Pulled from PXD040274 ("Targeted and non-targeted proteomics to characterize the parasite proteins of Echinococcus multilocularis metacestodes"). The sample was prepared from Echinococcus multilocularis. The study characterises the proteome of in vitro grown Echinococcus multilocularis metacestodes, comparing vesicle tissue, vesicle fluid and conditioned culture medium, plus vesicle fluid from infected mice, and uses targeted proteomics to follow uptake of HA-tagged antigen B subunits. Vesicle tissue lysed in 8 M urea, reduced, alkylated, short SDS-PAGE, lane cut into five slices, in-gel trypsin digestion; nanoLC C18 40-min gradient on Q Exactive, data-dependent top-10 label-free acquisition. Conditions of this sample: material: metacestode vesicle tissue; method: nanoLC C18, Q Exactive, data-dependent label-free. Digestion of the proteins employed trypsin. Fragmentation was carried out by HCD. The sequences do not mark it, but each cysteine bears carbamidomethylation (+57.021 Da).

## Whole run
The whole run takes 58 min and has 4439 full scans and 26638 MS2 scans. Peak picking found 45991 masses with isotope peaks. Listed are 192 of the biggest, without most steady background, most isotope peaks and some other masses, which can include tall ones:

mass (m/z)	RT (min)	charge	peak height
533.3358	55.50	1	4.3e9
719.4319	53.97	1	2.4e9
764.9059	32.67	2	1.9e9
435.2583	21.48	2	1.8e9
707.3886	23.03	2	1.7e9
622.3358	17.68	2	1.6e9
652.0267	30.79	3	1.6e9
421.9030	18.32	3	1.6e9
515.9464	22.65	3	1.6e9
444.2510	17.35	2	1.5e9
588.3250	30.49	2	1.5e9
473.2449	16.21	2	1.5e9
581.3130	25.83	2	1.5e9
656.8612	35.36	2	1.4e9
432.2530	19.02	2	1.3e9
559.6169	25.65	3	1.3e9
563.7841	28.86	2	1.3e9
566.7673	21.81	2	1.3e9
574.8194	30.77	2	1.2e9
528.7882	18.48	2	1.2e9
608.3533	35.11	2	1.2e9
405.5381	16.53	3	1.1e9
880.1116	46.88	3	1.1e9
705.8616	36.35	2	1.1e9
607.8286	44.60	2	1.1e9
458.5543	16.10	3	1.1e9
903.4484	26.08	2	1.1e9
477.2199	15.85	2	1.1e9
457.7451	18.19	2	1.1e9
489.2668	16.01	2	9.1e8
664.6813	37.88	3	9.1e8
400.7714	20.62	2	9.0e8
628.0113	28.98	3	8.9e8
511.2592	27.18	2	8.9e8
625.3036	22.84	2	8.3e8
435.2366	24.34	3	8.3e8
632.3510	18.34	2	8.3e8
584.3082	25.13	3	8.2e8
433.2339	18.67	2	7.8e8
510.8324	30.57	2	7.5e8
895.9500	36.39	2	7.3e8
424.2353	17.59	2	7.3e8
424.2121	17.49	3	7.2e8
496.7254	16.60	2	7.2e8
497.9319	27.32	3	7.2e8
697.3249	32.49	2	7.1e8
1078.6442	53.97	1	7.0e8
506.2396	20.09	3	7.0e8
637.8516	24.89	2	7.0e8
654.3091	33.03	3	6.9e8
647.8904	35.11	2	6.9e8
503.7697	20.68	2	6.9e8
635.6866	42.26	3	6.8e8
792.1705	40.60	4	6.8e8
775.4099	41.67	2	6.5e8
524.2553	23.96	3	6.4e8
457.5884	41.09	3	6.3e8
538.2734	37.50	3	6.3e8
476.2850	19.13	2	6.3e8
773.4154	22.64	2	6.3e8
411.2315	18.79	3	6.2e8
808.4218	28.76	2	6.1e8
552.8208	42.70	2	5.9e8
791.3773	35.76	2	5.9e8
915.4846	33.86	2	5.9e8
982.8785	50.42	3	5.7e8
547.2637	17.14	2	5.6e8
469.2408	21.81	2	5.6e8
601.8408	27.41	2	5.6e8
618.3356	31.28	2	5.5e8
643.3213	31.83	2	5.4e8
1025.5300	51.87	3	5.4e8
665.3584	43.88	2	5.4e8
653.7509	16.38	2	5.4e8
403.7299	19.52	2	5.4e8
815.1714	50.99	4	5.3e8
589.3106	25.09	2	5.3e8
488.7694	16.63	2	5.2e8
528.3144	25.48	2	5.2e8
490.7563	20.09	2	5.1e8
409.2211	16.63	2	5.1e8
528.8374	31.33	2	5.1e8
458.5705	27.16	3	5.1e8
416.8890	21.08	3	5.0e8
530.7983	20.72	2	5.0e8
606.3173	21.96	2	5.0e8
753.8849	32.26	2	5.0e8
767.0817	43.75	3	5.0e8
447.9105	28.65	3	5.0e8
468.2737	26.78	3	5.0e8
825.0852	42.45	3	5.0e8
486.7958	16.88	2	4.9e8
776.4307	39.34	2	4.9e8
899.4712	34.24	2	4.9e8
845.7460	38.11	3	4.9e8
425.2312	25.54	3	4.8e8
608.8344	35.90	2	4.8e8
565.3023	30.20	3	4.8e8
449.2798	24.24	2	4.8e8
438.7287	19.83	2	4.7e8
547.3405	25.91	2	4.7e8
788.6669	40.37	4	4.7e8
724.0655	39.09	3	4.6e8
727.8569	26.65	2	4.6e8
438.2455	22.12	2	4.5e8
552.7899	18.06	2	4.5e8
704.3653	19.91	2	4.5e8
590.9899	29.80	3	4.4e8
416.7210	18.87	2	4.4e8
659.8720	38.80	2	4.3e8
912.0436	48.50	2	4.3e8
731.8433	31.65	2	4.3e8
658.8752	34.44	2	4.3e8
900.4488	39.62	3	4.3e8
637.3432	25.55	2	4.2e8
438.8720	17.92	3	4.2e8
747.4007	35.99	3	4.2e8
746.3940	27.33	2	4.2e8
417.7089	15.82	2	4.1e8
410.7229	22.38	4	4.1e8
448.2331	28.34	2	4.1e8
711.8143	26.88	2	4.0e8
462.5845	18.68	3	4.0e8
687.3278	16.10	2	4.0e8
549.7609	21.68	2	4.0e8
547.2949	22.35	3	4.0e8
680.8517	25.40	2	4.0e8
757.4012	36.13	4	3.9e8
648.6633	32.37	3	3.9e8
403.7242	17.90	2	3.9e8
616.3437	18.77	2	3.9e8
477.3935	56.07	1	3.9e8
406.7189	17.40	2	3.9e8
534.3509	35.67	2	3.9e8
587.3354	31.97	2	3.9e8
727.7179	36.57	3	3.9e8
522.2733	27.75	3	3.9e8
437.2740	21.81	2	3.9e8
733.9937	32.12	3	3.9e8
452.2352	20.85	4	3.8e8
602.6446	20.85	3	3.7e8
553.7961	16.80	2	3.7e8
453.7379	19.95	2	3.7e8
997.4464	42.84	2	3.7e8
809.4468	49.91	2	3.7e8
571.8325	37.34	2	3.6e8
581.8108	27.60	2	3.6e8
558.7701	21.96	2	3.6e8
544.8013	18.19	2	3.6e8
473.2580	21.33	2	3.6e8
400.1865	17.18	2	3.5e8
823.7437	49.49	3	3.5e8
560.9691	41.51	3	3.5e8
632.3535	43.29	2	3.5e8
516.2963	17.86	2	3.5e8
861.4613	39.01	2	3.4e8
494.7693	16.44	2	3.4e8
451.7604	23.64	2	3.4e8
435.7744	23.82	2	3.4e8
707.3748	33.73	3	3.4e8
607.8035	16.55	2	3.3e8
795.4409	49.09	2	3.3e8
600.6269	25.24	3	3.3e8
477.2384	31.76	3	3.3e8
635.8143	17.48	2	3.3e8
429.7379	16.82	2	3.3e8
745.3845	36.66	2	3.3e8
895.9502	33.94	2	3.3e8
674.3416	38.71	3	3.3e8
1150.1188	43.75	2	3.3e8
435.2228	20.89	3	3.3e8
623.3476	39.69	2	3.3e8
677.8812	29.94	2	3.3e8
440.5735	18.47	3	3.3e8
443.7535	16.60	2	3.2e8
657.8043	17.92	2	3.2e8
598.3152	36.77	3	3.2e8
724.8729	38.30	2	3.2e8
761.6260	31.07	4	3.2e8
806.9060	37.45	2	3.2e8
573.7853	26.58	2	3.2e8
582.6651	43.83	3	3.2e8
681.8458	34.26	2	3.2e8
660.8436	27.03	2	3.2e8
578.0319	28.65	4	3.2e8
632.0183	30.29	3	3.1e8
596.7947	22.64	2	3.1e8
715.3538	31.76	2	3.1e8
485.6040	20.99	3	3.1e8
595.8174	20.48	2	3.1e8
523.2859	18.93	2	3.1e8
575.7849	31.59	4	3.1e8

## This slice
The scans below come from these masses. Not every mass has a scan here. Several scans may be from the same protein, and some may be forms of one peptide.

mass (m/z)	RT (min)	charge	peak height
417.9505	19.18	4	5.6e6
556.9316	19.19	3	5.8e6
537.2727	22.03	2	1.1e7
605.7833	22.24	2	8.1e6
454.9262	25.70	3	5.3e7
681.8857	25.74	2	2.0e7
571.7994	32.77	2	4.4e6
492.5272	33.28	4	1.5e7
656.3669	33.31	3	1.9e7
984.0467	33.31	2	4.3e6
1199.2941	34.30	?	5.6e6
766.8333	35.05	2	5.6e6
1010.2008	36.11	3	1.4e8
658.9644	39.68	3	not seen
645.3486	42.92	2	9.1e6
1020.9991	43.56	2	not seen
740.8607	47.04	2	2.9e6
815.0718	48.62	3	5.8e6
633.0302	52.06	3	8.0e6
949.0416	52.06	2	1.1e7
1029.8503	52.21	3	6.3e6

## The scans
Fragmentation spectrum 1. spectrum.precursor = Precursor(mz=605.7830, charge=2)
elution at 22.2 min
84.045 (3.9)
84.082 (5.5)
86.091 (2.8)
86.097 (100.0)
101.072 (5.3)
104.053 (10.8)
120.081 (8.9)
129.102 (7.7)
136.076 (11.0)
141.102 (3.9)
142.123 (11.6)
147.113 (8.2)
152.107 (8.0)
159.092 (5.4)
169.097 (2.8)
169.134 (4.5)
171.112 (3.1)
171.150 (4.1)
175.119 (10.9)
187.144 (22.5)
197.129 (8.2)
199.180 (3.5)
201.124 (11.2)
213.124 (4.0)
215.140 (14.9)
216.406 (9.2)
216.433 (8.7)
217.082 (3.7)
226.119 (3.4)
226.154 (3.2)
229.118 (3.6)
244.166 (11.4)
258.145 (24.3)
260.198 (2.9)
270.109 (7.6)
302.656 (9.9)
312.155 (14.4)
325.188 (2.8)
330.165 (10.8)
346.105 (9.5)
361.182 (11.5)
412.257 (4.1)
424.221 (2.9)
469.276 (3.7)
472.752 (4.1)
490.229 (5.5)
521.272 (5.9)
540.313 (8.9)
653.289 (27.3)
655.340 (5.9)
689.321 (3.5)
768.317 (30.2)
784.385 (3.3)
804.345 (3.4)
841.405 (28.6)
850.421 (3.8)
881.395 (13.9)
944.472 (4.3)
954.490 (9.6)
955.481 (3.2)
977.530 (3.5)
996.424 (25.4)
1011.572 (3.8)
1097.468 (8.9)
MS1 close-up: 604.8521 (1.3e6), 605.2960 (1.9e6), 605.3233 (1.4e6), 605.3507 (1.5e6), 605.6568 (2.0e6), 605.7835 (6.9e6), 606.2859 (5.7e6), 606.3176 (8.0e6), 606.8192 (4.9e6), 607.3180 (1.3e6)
Peptide: LTDIDYEGER - 0.99
From: NADH ubiquinone oxidoreductase 42 kDa subunit (EmuJ_000345800, A0A068Y1X2)
Fragment ions: 86.10 = imm(L/I), 768.32 = y(6), 653.29 = y(5), 996.42 = y(8), 187.14 = a(2), 215.14 = b(2), 312.16 = b(3)-H2O, 881.40 = y(7), 361.18 = y(3), 201.12 = internal DI-CO, 136.08 = imm(Y), 175.12 = y(1), 330.17 = b(3), 1097.47 = y(9), 197.13 = b(2)-H2O, 490.23 = y(4), 84.05 = imm(E-H2O), 217.08 = internal TD, 229.12 = internal DI
Probable co-eluting peptide: SGLIGEDAGPAPK/2 at m/z 606.32, with 147.11 = y(1), 244.17 = y(2), 258.15 = b(3), 412.26 = y(4), 469.28 = y(5), 540.31 = y(6), 655.34 = y(7), 784.39 = y(8), 841.41 = y(9), 954.49 = y(10)

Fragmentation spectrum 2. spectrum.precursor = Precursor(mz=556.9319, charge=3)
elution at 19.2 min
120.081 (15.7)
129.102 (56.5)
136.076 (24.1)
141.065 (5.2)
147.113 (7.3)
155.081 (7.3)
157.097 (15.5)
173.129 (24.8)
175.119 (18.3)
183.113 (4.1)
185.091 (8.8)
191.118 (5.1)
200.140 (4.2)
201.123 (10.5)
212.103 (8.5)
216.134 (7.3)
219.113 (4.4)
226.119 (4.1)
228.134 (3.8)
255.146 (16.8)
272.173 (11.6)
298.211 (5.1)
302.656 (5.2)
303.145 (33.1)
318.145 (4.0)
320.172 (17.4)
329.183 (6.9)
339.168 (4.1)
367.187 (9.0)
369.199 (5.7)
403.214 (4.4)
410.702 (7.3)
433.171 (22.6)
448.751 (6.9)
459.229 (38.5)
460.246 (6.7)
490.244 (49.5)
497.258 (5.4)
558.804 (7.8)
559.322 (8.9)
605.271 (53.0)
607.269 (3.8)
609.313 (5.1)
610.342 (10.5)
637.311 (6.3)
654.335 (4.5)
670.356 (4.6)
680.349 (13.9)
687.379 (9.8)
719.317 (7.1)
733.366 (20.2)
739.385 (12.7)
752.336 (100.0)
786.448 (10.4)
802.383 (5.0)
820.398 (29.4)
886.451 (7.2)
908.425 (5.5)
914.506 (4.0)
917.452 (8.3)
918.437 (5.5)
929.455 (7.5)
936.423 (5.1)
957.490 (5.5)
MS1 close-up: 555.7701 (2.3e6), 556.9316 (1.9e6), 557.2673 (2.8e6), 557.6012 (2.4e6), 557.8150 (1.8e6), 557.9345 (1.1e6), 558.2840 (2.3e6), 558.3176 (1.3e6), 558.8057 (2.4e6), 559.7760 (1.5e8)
Peptide: YRPGYDPSKDSMPR - 0.99
From: NADH ubiquinone oxidoreductase 42 kDa subunit (EmuJ_000345800, A0A068Y1X2)
Fragment ions: 752.34 = b(6), 605.27 = y(5), 490.24 = y(4), 459.23 = y(8)²⁺, 820.40 = y(7), 136.08 = imm(Y), 433.17 = internal PGYD, 733.37 = y(6), 175.12 = y(1), 320.17 = b(2), 255.15 = y(2)-NH3, 157.10 = internal PS-CO, 272.17 = y(2), 367.19 = y(6)²⁺, 185.09 = internal PS, 917.45 = y(8), 216.13 = internal SK, 410.70 = y(7)²⁺, 155.08 = internal PG, 637.31 = b(5), 908.43 = a(8), 936.42 = b(8), 609.31 = a(5), 802.38 = y(7)-H2O, 403.21 = y(3), 318.15 = internal PGY
Probable co-eluting peptide: SLQVQVQNAK/2 at m/z 557.82, with 147.11 = y(1), 201.12 = b(2), 329.18 = b(3), 559.32 = y(5), 687.38 = y(6), 786.45 = y(7), 914.51 = y(8)

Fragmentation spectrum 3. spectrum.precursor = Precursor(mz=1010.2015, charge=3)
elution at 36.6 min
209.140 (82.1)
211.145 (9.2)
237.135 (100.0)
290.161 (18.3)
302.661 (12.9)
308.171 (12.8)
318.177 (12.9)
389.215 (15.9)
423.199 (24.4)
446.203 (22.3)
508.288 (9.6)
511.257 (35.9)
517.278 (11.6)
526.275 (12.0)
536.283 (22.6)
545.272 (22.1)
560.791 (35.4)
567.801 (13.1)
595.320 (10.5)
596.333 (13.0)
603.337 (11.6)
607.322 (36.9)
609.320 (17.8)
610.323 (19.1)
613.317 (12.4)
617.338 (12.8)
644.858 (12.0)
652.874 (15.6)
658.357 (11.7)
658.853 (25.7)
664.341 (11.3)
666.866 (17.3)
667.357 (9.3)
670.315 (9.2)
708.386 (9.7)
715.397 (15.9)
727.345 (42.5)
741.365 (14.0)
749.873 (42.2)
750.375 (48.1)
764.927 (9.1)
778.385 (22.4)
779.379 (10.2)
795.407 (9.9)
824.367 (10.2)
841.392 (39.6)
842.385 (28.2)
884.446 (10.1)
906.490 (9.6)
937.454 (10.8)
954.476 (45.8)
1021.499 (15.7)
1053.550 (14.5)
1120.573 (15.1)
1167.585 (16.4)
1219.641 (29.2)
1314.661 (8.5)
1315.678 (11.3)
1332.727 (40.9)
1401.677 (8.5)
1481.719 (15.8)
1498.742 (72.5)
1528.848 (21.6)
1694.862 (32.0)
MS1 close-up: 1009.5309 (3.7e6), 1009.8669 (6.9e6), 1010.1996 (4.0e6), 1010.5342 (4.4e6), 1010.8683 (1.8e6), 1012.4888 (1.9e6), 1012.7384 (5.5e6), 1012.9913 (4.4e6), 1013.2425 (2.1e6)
Peptide: unidentified
Some peaks fit a peptide that may have been co-isolated: HVADLAGNKDVVLPVPSFNVLNGGSHAGNK/3 at m/z 1009.53, with 237.14 = b(2), 308.17 = b(3), 318.18 = y(3), 389.22 = y(4), 423.20 = b(4), 526.28 = y(5), 536.28 = b(5), 607.32 = b(6), 664.34 = b(7), 727.35 = y(8), 778.39 = b(8), 841.39 = y(9), 954.48 = y(10), 1021.50 = b(10), 1053.55 = y(11), 1120.57 = b(11), 1167.59 = y(12), 1219.64 = b(12), 1314.66 = y(13), 1332.73 = b(13), 1498.74 = y(15), 1528.85 = b(15), 1694.86 = y(17)

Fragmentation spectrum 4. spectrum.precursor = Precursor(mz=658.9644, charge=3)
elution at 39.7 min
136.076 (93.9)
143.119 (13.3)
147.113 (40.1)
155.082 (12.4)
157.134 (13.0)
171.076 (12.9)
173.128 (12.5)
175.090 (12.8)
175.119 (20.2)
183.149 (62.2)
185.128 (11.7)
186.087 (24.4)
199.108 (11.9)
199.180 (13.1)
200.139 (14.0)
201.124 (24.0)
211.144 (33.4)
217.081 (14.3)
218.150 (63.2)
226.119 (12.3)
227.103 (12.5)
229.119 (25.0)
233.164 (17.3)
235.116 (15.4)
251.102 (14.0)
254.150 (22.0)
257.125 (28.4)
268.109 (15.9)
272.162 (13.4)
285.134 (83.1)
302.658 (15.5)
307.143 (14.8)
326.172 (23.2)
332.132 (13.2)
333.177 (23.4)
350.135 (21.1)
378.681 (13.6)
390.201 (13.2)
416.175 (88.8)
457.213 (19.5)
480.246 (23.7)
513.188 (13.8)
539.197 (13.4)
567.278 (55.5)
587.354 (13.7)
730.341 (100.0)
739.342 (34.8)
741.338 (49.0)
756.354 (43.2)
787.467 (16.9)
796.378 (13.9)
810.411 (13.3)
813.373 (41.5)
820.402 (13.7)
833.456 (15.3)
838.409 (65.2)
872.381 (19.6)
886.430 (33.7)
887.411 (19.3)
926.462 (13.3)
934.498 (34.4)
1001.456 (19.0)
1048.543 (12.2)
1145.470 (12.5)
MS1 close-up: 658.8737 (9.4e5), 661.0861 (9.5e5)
Peptide: FHMPLDMTDGVYSFDAK with an M+1 precursor - 0.99
From: NADH ubiquinone oxidoreductase 42 kDa subunit (EmuJ_000345800, A0A068Y1X2)
Fragment ions: 730.34 = y(6), 136.08 = imm(Y), 416.18 = b(3), 285.13 = b(2), 218.15 = y(2), 183.15 = internal PL-CO, 567.28 = y(5), 741.34 = b(6), 147.11 = y(1), 886.43 = y(8), 211.14 = internal PL, 229.12 = internal LD, 201.12 = y(2)-NH3, 480.25 = y(4), 333.18 = y(3), 326.17 = internal PLD, 350.14 = internal SFD, 872.38 = b(7), 457.21 = internal MPLD, 1001.46 = y(9), 217.08 = internal TD, 251.10 = internal YS, 200.14 = y(2)-H2O, 1145.47 = b(10)

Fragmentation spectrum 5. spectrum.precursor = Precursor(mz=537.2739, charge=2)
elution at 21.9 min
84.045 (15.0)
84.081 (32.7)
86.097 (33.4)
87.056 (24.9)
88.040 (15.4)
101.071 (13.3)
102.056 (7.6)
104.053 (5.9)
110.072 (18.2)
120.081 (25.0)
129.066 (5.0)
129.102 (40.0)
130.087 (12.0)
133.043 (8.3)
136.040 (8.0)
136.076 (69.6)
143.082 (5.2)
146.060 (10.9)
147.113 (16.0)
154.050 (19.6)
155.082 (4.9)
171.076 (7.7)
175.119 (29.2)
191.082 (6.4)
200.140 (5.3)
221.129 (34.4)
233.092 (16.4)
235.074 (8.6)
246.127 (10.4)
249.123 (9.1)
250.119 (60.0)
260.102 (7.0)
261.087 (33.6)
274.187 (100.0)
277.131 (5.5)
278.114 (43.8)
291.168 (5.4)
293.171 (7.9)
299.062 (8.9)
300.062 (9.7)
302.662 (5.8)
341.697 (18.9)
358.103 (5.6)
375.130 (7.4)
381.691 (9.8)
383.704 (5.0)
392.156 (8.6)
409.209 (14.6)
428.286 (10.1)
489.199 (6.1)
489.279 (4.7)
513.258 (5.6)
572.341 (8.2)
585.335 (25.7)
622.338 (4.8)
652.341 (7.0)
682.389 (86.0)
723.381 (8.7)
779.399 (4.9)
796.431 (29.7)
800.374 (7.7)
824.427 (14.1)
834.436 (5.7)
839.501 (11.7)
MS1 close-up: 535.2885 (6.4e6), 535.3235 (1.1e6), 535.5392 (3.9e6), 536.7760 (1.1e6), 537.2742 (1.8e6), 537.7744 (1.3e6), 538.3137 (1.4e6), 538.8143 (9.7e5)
Peptide: NYNPPVDVR - 0.99
From: NADH ubiquinone oxidoreductase 42 kDa subunit (EmuJ_000345800, A0A068Y1X2)
Fragment ions: 274.19 = y(2), 682.39 = y(6), 136.08 = imm(Y), 250.12 = a(2), 278.11 = b(2), 261.09 = b(2)-NH3, 796.43 = y(7), 175.12 = y(1), 585.34 = y(5), 87.06 = a(1), 341.70 = y(6)²⁺, 88.04 = imm(D), 409.21 = internal PPVD, 392.16 = b(3), 293.17 = y(5)²⁺, 375.13 = b(3)-NH3, 260.10 = b(2)-H2O, 779.40 = y(7)-NH3

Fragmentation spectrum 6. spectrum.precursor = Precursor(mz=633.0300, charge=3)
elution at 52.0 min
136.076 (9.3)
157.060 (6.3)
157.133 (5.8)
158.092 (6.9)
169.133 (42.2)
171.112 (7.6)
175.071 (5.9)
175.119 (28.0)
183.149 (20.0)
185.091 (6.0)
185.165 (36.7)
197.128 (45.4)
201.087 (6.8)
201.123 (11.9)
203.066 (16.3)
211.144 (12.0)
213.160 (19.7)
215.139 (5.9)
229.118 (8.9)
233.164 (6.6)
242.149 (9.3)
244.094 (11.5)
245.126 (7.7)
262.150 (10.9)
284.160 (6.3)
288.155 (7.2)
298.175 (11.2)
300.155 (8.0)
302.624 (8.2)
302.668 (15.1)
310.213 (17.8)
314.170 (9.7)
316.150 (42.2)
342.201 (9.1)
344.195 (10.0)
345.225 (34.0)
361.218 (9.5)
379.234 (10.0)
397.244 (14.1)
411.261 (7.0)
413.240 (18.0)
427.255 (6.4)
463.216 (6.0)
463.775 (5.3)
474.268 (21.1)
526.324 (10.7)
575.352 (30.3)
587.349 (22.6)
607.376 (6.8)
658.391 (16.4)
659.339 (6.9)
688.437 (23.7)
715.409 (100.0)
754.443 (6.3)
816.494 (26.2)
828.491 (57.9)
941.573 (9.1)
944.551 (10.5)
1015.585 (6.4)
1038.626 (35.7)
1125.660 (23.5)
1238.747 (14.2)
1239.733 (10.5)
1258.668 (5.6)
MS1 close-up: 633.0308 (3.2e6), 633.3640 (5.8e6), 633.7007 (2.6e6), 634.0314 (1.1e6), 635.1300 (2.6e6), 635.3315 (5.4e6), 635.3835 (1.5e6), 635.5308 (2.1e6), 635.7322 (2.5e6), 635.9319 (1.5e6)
Peptide: SDIFPVISPILGAIEGLR - 0.99
From: Proteasome assembly chaperone 1 (EmuJ_000857100, A0A068YF81)
Fragment ions: 715.41 = y(7), 828.49 = y(8), 197.13 = internal PV, 169.13 = internal PV-CO, 316.15 = b(3), 185.17 = internal VI-CO, 1038.63 = y(10), 345.23 = y(3), 175.12 = y(1), 1125.66 = y(11), 587.35 = y(5), 474.27 = y(4), 183.15 = internal PI-CO, 213.16 = internal VI, 413.24 = internal IEGL, 310.21 = internal PVI, 658.39 = y(6), 203.07 = b(2), 1238.75 = y(12), 397.24 = internal PVIS, 211.14 = internal PI, 201.12 = internal IS, 298.18 = internal ISP, 344.20 = internal FPV, 314.17 = internal AIE, 242.15 = internal LGA, 941.57 = y(9), 229.12 = internal DI, 300.16 = internal IEG, 245.13 = internal FP, 171.11 = internal LG, 288.16 = a(3), 411.26 = internal ISPI, 158.09 = y(1)-NH3, 659.34 = b(6), 185.09 = internal SP, 463.22 = b(4), 175.07 = a(2)

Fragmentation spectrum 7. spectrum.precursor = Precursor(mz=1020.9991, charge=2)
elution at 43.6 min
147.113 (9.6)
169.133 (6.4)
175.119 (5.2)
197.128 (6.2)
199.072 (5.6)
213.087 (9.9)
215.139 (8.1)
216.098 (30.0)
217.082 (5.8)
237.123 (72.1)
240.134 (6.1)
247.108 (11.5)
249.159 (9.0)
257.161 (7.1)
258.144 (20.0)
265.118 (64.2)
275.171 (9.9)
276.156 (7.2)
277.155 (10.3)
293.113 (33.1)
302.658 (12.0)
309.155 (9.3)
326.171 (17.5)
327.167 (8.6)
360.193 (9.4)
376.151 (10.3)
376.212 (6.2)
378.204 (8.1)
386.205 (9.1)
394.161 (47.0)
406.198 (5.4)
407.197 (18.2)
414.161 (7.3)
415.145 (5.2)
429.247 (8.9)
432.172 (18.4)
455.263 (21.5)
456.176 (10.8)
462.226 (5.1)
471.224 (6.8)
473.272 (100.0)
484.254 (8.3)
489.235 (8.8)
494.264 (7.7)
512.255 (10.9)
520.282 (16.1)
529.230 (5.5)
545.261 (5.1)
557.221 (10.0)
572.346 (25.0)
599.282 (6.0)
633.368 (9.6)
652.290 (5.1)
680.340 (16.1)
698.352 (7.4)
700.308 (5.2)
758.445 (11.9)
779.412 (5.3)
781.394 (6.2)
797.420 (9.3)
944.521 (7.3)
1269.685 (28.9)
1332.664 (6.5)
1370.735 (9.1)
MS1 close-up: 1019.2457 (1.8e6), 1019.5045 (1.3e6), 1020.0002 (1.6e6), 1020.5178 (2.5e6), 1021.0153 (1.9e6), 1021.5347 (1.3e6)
Peptide: TNTDIYNEDDLLIIMEK with an M+1 precursor - 0.99
From: NADH ubiquinone oxidoreductase 42 kDa subunit (EmuJ_000345800, A0A068Y1X2)
Fragment ions: 216.10 = b(2), 258.14 = y(2)-H2O, 432.17 = b(4), 407.20 = y(3), 520.28 = y(4), 147.11 = y(1), 633.37 = y(5), 414.16 = b(4)-H2O, 276.16 = y(2), 1332.66 = y(11), 199.07 = b(2)-NH3, 415.15 = b(4)-NH3, 545.26 = b(5)

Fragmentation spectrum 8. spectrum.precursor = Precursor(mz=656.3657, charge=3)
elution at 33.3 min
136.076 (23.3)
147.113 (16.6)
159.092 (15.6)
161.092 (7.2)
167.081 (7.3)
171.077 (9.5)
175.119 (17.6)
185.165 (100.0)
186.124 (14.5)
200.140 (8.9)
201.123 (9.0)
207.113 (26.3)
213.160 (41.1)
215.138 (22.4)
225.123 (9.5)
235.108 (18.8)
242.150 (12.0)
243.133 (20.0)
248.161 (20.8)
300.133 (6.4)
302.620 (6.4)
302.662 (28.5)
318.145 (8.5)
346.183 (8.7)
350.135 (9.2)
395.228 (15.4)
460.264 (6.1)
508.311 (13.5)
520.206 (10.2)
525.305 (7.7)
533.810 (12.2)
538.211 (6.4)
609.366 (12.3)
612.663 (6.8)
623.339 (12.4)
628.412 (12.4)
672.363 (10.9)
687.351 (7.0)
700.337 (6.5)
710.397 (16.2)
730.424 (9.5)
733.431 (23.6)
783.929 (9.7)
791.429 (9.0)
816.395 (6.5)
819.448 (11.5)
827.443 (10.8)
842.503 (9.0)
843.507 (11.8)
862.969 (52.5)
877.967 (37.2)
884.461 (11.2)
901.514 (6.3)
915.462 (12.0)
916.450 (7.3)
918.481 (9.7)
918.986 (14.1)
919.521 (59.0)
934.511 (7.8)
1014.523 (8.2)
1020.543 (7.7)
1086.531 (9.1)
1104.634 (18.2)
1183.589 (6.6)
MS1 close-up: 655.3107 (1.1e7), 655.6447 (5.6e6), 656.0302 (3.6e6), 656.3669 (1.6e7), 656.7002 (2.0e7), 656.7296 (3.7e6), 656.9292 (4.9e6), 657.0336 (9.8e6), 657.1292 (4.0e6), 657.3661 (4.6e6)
Peptide: VLTSFSDIGKPAKDIFTK - 0.99
From: adenylate cyclase (EmuJ_001004700, A0A068YG79)
Fragment ions: 185.17 = a(2), 919.52 = y(8), 213.16 = b(2), 877.97 = y(16)²⁺, 207.11 = internal SF-CO, 215.14 = internal LT, 248.16 = y(2), 235.11 = internal SF, 1104.63 = y(10), 147.11 = y(1), 710.40 = y(13)²⁺, 395.23 = y(3), 186.12 = internal GK, 508.31 = y(4), 623.34 = y(5), 609.37 = y(11)²⁺, 827.44 = y(15)²⁺, 783.93 = y(14)²⁺, 350.14 = internal FSD, 200.14 = internal AK, 934.51 = y(17)²⁺, 525.31 = internal PAKDI, 901.51 = y(8)-H2O, 460.26 = y(8)²⁺

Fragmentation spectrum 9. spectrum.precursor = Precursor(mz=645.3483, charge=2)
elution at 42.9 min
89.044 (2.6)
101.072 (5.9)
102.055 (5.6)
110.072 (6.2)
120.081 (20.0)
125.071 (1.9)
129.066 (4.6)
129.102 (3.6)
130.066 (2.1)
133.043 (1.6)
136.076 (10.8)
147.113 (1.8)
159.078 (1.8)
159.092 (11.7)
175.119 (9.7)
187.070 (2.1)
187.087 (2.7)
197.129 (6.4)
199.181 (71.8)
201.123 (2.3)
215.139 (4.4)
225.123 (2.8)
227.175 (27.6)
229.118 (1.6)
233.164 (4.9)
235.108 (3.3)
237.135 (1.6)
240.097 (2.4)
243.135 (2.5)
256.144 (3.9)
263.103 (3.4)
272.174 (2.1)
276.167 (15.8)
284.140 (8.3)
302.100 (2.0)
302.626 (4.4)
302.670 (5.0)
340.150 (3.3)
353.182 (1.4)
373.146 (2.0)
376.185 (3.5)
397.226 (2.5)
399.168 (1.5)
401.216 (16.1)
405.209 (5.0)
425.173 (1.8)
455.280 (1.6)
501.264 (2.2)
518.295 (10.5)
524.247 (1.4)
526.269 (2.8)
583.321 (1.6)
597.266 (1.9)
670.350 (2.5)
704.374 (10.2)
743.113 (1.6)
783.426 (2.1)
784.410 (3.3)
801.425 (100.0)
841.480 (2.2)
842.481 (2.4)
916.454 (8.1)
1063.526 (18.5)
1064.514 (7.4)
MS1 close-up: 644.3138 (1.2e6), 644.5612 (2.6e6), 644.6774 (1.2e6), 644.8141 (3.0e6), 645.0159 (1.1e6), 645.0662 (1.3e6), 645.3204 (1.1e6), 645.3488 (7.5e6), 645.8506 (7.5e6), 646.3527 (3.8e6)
Peptide: LLFDPWLETR - 0.99
From: NADH ubiquinone oxidoreductase 42 kDa subunit (EmuJ_000345800, A0A068Y1X2)
Fragment ions: 801.43 = y(6), 199.18 = a(2), 227.18 = b(2), 120.08 = imm(F), 1063.53 = y(8), 401.22 = y(6)²⁺, 276.17 = y(2), 159.09 = imm(W), 518.30 = y(4), 704.37 = y(5), 175.12 = y(1), 284.14 = internal PW, 916.45 = y(7), 102.06 = imm(E), 405.21 = y(3), 215.14 = internal LE-CO, 256.14 = internal PW-CO, 376.19 = internal LFD, 263.10 = internal FD, 235.11 = internal FD-CO, 225.12 = internal LE-H2O, 526.27 = internal PWLE, 243.14 = internal LE, 397.23 = internal PWL, 501.26 = y(4)-NH3, 399.17 = internal DPW

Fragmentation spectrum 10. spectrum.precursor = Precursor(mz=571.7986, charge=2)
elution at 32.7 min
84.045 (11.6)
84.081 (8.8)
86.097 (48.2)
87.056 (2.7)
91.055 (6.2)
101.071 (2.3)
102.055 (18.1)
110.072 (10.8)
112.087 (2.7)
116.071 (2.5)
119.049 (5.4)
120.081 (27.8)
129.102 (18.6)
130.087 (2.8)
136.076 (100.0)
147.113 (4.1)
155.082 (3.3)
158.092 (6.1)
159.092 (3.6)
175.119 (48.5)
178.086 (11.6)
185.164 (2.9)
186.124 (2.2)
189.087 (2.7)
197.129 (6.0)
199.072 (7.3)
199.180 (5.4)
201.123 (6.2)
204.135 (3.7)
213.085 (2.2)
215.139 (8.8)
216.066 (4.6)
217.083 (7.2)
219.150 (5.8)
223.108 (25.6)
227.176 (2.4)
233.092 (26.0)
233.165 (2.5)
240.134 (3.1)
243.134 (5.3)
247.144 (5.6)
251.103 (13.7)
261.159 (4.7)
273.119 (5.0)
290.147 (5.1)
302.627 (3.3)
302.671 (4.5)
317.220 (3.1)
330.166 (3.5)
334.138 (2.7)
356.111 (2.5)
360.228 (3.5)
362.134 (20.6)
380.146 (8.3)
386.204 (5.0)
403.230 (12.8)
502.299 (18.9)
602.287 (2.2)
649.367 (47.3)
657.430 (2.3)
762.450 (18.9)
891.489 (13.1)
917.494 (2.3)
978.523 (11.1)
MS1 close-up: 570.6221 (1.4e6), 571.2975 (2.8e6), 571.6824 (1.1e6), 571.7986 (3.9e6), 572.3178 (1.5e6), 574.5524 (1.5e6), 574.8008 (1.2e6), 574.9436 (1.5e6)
Peptide: YSEIFVIDR with an M+1 precursor - 0.99
From: NADH ubiquinone oxidoreductase 42 kDa subunit (EmuJ_000345800, A0A068Y1X2)
Fragment ions: 136.08 = imm(Y), 175.12 = y(1), 86.10 = imm(L/I), 649.37 = y(5), 120.08 = imm(F), 233.09 = b(2)-H2O, 223.11 = a(2), 362.13 = b(3)-H2O, 762.45 = y(6), 502.30 = y(4), 102.06 = imm(E), 251.10 = b(2), 891.49 = y(7), 403.23 = y(3), 84.05 = imm(E-H2O), 978.52 = y(8), 215.14 = internal EI-CO, 380.15 = b(3), 199.07 = internal SE-H2O, 217.08 = internal SE, 158.09 = y(1)-NH3, 219.15 = internal FV-CO, 247.14 = internal FV, 243.13 = internal EI, 290.15 = y(2), 386.20 = y(3)-NH3, 273.12 = y(2)-NH3, 261.16 = internal IF, 330.17 = internal SEI, 360.23 = internal IFV, 112.09 = imm(R-NH3), 189.09 = internal SE-CO, 233.17 = internal IF-CO

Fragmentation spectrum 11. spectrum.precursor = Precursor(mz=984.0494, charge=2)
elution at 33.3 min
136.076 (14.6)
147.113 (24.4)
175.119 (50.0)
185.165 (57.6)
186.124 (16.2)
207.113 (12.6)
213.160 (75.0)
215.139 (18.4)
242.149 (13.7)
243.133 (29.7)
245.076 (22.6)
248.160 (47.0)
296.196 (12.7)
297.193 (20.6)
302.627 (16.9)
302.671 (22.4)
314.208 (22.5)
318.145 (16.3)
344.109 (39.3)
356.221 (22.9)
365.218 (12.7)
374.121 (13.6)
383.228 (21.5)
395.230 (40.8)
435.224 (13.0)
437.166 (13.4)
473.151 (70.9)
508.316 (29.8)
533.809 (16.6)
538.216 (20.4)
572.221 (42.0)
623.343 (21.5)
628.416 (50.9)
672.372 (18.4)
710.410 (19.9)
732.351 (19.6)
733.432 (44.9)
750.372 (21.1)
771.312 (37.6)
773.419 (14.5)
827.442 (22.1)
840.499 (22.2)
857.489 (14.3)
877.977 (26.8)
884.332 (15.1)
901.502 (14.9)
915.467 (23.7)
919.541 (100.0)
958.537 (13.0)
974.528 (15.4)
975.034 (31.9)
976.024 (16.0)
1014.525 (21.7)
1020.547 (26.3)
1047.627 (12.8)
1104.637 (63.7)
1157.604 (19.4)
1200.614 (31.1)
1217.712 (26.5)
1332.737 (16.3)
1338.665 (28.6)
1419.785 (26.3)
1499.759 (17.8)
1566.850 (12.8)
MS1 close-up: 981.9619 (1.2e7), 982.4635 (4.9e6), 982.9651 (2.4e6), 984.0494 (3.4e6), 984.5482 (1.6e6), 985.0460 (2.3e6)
Same neutral mass as scan 8, in a different charge state and at about the same time. Shared peaks include scan 8's y(3), y(4), y(5), y(8), y(10), y(13)²⁺, y(15)²⁺ and y(16)²⁺.
Peptide: VLTSFSDIGKPAKDIFTK - 0.99
From: adenylate cyclase (EmuJ_001004700, A0A068YG79)
Fragment ions: 919.54 = y(8), 213.16 = b(2), 1104.64 = y(10), 185.17 = a(2), 248.16 = y(2), 733.43 = y(6)-H2O, 395.23 = y(3), 975.03 = parent-H2O²⁺, 508.32 = y(4), 877.98 = y(16)²⁺, 1217.71 = y(11), 1419.79 = y(13), 147.11 = y(1), 314.21 = b(3), 827.44 = y(15)²⁺, 383.23 = b(4)-H2O, 623.34 = y(5), 750.37 = b(7), 297.19 = internal KPA, 710.41 = y(13)²⁺, 732.35 = b(7)-H2O, 215.14 = internal LT, 672.37 = internal PAKDIF, 1332.74 = y(12), 186.12 = internal GK, 901.50 = y(8)-H2O, 437.17 = internal SFSD, 1047.63 = y(9), 1566.85 = y(14), 296.20 = b(3)-H2O

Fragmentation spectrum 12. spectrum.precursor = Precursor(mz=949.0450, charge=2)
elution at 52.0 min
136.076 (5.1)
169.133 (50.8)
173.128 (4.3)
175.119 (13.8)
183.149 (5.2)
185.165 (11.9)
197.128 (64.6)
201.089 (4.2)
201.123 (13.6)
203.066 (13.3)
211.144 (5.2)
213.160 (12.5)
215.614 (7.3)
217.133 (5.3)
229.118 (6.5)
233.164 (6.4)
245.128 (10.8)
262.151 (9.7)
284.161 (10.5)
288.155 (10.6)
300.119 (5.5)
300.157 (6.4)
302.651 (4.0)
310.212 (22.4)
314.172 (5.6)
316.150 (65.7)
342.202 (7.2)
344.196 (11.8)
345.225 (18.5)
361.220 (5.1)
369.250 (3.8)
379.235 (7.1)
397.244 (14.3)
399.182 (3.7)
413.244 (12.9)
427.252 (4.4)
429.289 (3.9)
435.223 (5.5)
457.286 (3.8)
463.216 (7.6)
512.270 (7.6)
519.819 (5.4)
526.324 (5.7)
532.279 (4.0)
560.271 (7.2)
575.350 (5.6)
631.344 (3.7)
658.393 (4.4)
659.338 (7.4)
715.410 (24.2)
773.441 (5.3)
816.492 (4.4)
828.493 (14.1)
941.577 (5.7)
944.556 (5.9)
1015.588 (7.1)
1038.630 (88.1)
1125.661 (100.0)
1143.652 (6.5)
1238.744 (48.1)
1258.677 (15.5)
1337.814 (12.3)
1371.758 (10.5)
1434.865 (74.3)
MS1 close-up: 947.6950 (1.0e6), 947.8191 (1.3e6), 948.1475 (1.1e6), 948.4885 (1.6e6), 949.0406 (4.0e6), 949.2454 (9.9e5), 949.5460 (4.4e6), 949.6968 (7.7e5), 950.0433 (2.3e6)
The same neutral mass as scan 6, in a different charge state and at about the same time. The peaks in common include scan 6's y(3), y(6), y(7), y(8), y(9), y(10), y(11) and y(12).
Peptide: SDIFPVISPILGAIEGLR - 0.99
From: Proteasome assembly chaperone 1 (EmuJ_000857100, A0A068YF81)
Fragment ions: 1125.66 = y(11), 1038.63 = y(10), 1434.87 = y(14), 316.15 = b(3), 197.13 = internal PV, 169.13 = internal PV-CO, 1238.74 = y(12), 715.41 = y(7), 310.21 = internal PVI, 345.23 = y(3), 397.24 = internal PVIS, 828.49 = y(8), 175.12 = y(1), 201.12 = internal IS, 203.07 = b(2), 213.16 = internal VI, 1337.81 = y(13), 185.17 = internal VI-CO, 344.20 = internal FPV, 245.13 = internal FP, 288.16 = a(3), 463.22 = b(4), 659.34 = b(6), 560.27 = b(5), 229.12 = internal DI, 300.16 = internal IEG, 941.58 = y(9), 314.17 = internal AIE, 435.22 = a(4), 519.82 = y(10)²⁺, 217.13 = internal FP-CO, 183.15 = internal PI-CO, 211.14 = internal PI, 658.39 = y(6), 173.13 = internal IS-CO, 532.28 = a(5), 631.34 = a(6)

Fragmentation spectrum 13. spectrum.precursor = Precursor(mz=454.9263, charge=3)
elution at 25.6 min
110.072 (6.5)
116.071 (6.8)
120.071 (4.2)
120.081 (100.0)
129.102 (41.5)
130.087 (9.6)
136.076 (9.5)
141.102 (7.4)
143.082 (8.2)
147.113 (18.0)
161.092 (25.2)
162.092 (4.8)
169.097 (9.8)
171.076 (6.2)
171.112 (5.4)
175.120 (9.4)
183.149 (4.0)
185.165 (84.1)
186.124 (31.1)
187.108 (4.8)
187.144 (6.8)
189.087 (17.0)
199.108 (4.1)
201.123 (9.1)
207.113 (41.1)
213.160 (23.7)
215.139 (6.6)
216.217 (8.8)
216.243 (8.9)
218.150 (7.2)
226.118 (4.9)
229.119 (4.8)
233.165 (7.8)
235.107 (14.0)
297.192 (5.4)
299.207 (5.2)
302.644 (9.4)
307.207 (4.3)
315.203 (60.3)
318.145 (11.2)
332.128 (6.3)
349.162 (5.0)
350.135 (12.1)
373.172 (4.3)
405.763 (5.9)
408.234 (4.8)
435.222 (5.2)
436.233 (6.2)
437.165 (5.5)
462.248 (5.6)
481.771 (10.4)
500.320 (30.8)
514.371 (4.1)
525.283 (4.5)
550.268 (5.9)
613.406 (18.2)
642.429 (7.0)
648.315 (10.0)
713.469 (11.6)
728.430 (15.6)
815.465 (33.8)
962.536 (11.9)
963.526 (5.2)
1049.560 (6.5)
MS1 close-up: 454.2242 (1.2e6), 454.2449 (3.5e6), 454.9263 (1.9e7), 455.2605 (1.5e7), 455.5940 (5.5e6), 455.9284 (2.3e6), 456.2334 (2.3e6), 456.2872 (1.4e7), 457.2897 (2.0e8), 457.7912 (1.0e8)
Against scan 8, the neutral mass is about 604.32 Da lighter. Recurring here: scan 8's b(2) and y(1). Moved by the same mass, divided by the ion's charge: that scan's y(8) to 315.20 (y(3) here), y(10) to 500.32 (y(5) here), y(11)²⁺ to 307.21 (y(6)²⁺ here), y(13)²⁺ to 408.23 (y(8)²⁺ here), y(14)²⁺ to 481.77 (y(9)²⁺ here).
Peptide: VLTSFSDIGKPAK - 0.99
From: adenylate cyclase (EmuJ_001004700, A0A068YG79)
Fragment ions: 120.08 = imm(F), 185.17 = a(2), 315.20 = y(3), 129.10 = y(1)-H2O, 207.11 = internal SF-CO, 815.47 = y(8), 186.12 = internal GK, 500.32 = y(5), 161.09 = internal TS-CO, 213.16 = b(2), 613.41 = y(6), 147.11 = y(1), 189.09 = internal TS, 728.43 = y(7), 235.11 = internal SF, 350.14 = internal FSD, 962.54 = y(9), 481.77 = y(9)²⁺, 169.10 = internal PA, 130.09 = y(1)-NH3, 201.12 = y(2)-NH3, 141.10 = internal PA-CO, 218.15 = y(2), 187.14 = internal LT-CO, 215.14 = internal LT, 1049.56 = y(10), 171.08 = internal TS-H2O, 437.17 = internal SFSD, 171.11 = internal IG, 297.19 = y(3)-H2O, 299.21 = internal IGK, 408.23 = y(8)²⁺, 229.12 = internal DI, 525.28 = y(10)²⁺, 373.17 = internal SDIG, 307.21 = y(6)²⁺

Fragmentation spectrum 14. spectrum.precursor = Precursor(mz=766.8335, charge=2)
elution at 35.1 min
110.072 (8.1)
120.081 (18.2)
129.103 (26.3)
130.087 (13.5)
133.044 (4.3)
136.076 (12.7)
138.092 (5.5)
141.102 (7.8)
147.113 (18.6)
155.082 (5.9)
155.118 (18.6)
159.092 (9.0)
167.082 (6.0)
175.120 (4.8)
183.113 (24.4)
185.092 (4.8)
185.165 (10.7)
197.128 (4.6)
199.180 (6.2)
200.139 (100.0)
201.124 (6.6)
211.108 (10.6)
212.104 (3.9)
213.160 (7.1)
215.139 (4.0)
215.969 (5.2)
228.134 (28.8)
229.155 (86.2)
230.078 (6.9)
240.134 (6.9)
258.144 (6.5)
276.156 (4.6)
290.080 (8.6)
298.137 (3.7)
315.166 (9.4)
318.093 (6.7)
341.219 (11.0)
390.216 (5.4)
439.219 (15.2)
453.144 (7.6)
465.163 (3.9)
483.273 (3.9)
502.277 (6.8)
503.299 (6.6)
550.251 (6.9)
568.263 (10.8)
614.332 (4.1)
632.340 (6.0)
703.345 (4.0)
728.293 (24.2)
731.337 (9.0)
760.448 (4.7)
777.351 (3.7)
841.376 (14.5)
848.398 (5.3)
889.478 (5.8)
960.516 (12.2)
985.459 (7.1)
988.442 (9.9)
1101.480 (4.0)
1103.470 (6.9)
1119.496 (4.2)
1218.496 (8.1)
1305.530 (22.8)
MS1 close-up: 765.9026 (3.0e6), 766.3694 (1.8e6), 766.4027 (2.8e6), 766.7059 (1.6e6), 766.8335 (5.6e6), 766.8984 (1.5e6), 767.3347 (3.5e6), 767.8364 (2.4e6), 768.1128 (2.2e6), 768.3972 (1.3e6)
Peptide: NLSDDFLCEYEK - 0.99
From: NADH ubiquinone oxidoreductase 42 kDa subunit (EmuJ_000345800, A0A068Y1X2)
Fragment ions: 200.14 = a(2), 228.13 = b(2), 129.10 = y(1)-H2O, 183.11 = internal LS-H2O, 728.29 = y(5), 1305.53 = y(10), 147.11 = y(1), 120.08 = imm(F), 439.22 = y(3), 841.38 = y(6), 130.09 = y(1)-NH3, 136.08 = imm(Y), 568.26 = y(4), 211.11 = b(2)-NH3, 988.44 = y(7), 315.17 = b(3), 290.08 = internal CE, 1218.50 = y(9), 453.14 = internal CEY, 550.25 = y(4)-H2O, 1103.47 = y(8), 318.09 = internal SDD, 201.12 = internal LS, 258.14 = y(2)-H2O, 276.16 = y(2), 133.04 = imm(C(cam)), 465.16 = internal SDDF, 298.14 = b(3)-NH3

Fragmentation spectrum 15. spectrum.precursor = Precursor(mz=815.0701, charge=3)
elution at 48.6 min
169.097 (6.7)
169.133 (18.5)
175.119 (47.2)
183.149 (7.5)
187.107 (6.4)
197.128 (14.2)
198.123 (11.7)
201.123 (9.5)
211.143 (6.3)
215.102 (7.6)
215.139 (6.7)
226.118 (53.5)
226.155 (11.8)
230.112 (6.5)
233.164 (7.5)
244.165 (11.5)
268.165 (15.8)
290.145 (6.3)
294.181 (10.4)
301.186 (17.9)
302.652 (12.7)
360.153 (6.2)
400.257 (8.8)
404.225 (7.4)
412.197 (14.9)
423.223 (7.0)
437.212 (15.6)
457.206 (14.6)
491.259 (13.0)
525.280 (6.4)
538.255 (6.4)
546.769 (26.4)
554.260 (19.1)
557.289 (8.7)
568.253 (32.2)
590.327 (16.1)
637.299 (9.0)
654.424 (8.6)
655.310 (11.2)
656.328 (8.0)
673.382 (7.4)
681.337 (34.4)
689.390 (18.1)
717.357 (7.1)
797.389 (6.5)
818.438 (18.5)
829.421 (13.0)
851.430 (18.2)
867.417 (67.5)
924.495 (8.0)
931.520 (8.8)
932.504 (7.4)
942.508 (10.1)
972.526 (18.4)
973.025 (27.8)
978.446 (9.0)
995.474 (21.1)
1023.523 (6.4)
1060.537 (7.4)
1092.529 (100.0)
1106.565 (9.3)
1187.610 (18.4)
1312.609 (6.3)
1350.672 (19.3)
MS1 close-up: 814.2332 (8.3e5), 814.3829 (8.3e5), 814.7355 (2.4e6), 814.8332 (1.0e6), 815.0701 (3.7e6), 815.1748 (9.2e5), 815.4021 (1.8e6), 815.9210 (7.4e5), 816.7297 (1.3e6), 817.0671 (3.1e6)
Peptide: KPPPFDFLSTGYPQWLMFDR with an M+1 precursor - 0.99
From: NADH ubiquinone oxidoreductase 42 kDa subunit (EmuJ_000345800, A0A068Y1X2)
Fragment ions: 1092.53 = y(8), 867.42 = y(6), 226.12 = internal PQ, 175.12 = y(1), 681.34 = y(5), 568.25 = y(4), 546.77 = y(8)²⁺, 995.47 = y(7), 1350.67 = b(12), 554.26 = internal PPPFD, 1187.61 = b(11), 437.21 = y(3), 412.20 = internal PQW, 457.21 = internal PPFD, 829.42 = b(7), 226.16 = b(2), 198.12 = internal PQ-CO, 942.51 = b(8), 201.12 = internal LS, 978.45 = y(7)-NH3, 557.29 = b(10)-NH3²⁺, 924.50 = b(8)-H2O, 717.36 = internal PPFDFL, 525.28 = internal PQWL, 538.26 = y(8)-NH3²⁺, 290.15 = y(2), 1312.61 = y(10), 360.15 = internal PFD

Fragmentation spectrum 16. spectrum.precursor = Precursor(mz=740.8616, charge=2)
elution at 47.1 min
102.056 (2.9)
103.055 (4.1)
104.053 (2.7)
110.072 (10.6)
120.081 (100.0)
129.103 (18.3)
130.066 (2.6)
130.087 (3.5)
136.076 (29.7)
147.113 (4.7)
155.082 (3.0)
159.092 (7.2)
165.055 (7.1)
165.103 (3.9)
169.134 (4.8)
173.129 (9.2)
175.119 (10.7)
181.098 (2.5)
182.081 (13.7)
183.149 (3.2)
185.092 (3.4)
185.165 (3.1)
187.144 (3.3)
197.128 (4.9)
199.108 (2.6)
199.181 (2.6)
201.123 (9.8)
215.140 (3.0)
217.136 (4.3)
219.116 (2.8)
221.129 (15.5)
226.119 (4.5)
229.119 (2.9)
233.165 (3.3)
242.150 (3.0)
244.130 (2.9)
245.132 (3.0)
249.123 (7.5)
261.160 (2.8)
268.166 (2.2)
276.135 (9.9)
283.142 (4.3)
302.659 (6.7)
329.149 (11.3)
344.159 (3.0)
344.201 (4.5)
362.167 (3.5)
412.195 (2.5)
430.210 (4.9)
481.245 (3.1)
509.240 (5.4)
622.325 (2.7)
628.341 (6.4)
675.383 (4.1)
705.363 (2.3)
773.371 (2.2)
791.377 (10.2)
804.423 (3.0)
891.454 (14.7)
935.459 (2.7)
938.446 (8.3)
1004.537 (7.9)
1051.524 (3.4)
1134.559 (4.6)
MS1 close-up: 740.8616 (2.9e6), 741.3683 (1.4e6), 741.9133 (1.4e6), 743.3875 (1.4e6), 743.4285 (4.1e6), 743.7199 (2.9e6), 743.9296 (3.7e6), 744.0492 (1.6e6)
Peptide: KDWPTYFLTFY - 0.99
From: NADH ubiquinone oxidoreductase 42 kDa subunit (EmuJ_000345800, A0A068Y1X2)
Fragment ions: 120.08 = imm(F), 136.08 = imm(Y), 221.13 = internal TF-CO, 182.08 = y(1), 329.15 = y(2), 791.38 = b(6), 938.45 = b(7), 249.12 = internal TF, 159.09 = imm(W), 509.24 = internal PTYF, 430.21 = b(3), 197.13 = internal LT-H2O, 1134.56 = b(9)-H2O, 226.12 = b(2)-H2O, 1051.52 = b(8), 233.17 = internal FL-CO, 187.14 = internal LT-CO, 215.14 = internal LT, 244.13 = b(2), 261.16 = internal FL, 622.33 = internal PTYFL, 199.11 = internal PT, 412.20 = b(3)-H2O, 181.10 = internal PT-H2O, 773.37 = b(6)-H2O

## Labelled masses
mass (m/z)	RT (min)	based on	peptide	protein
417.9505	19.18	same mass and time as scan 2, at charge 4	YRPGYDPSKDSMPR	NADH ubiquinone oxidoreductase 42 kDa subunit (A0A068Y1X2)
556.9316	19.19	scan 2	YRPGYDPSKDSMPR	NADH ubiquinone oxidoreductase 42 kDa subunit (A0A068Y1X2)
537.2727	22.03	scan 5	NYNPPVDVR	NADH ubiquinone oxidoreductase 42 kDa subunit (A0A068Y1X2)
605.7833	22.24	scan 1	LTDIDYEGER	NADH ubiquinone oxidoreductase 42 kDa subunit (A0A068Y1X2)
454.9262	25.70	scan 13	VLTSFSDIGKPAK	adenylate cyclase (A0A068YG79)
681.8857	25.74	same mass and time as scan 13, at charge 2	VLTSFSDIGKPAK	adenylate cyclase (A0A068YG79)
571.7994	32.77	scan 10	YSEIFVIDR with an M+1 precursor	NADH ubiquinone oxidoreductase 42 kDa subunit (A0A068Y1X2)
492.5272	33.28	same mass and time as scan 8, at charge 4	VLTSFSDIGKPAKDIFTK	adenylate cyclase (A0A068YG79)
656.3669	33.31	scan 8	VLTSFSDIGKPAKDIFTK	adenylate cyclase (A0A068YG79)
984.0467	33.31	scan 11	VLTSFSDIGKPAKDIFTK	adenylate cyclase (A0A068YG79)
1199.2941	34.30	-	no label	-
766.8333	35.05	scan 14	NLSDDFLCEYEK	NADH ubiquinone oxidoreductase 42 kDa subunit (A0A068Y1X2)
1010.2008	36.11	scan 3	no label	-
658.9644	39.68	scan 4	FHMPLDMTDGVYSFDAK with an M+1 precursor	NADH ubiquinone oxidoreductase 42 kDa subunit (A0A068Y1X2)
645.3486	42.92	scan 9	LLFDPWLETR	NADH ubiquinone oxidoreductase 42 kDa subunit (A0A068Y1X2)
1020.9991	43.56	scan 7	TNTDIYNEDDLLIIMEK with an M+1 precursor	NADH ubiquinone oxidoreductase 42 kDa subunit (A0A068Y1X2)
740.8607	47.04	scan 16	KDWPTYFLTFY	NADH ubiquinone oxidoreductase 42 kDa subunit (A0A068Y1X2)
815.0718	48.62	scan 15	KPPPFDFLSTGYPQWLMFDR with an M+1 precursor	NADH ubiquinone oxidoreductase 42 kDa subunit (A0A068Y1X2)
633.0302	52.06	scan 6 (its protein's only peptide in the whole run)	SDIFPVISPILGAIEGLR	Proteasome assembly chaperone 1 (A0A068YF81) (rests on one peptide)
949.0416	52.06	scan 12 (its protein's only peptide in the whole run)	SDIFPVISPILGAIEGLR	Proteasome assembly chaperone 1 (A0A068YF81) (rests on one peptide)
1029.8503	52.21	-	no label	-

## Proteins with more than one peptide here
- Scans 1, 2, 4, 5, 7, 9, 10, 14, 15 and 16: 10 peptides of NADH ubiquinone oxidoreductase 42 kDa subunit (EmuJ_000345800, A0A068Y1X2). These scans cover residues 38-57, 108-116, 249-260, 272-307, 349-365, 380-403 and 407-417 of its 417 residues.
- Scans 8, 11 and 13: 2 peptides of adenylate cyclase (EmuJ_001004700, A0A068YG79). These scans cover residues 1167-1184 of its 1441 residues.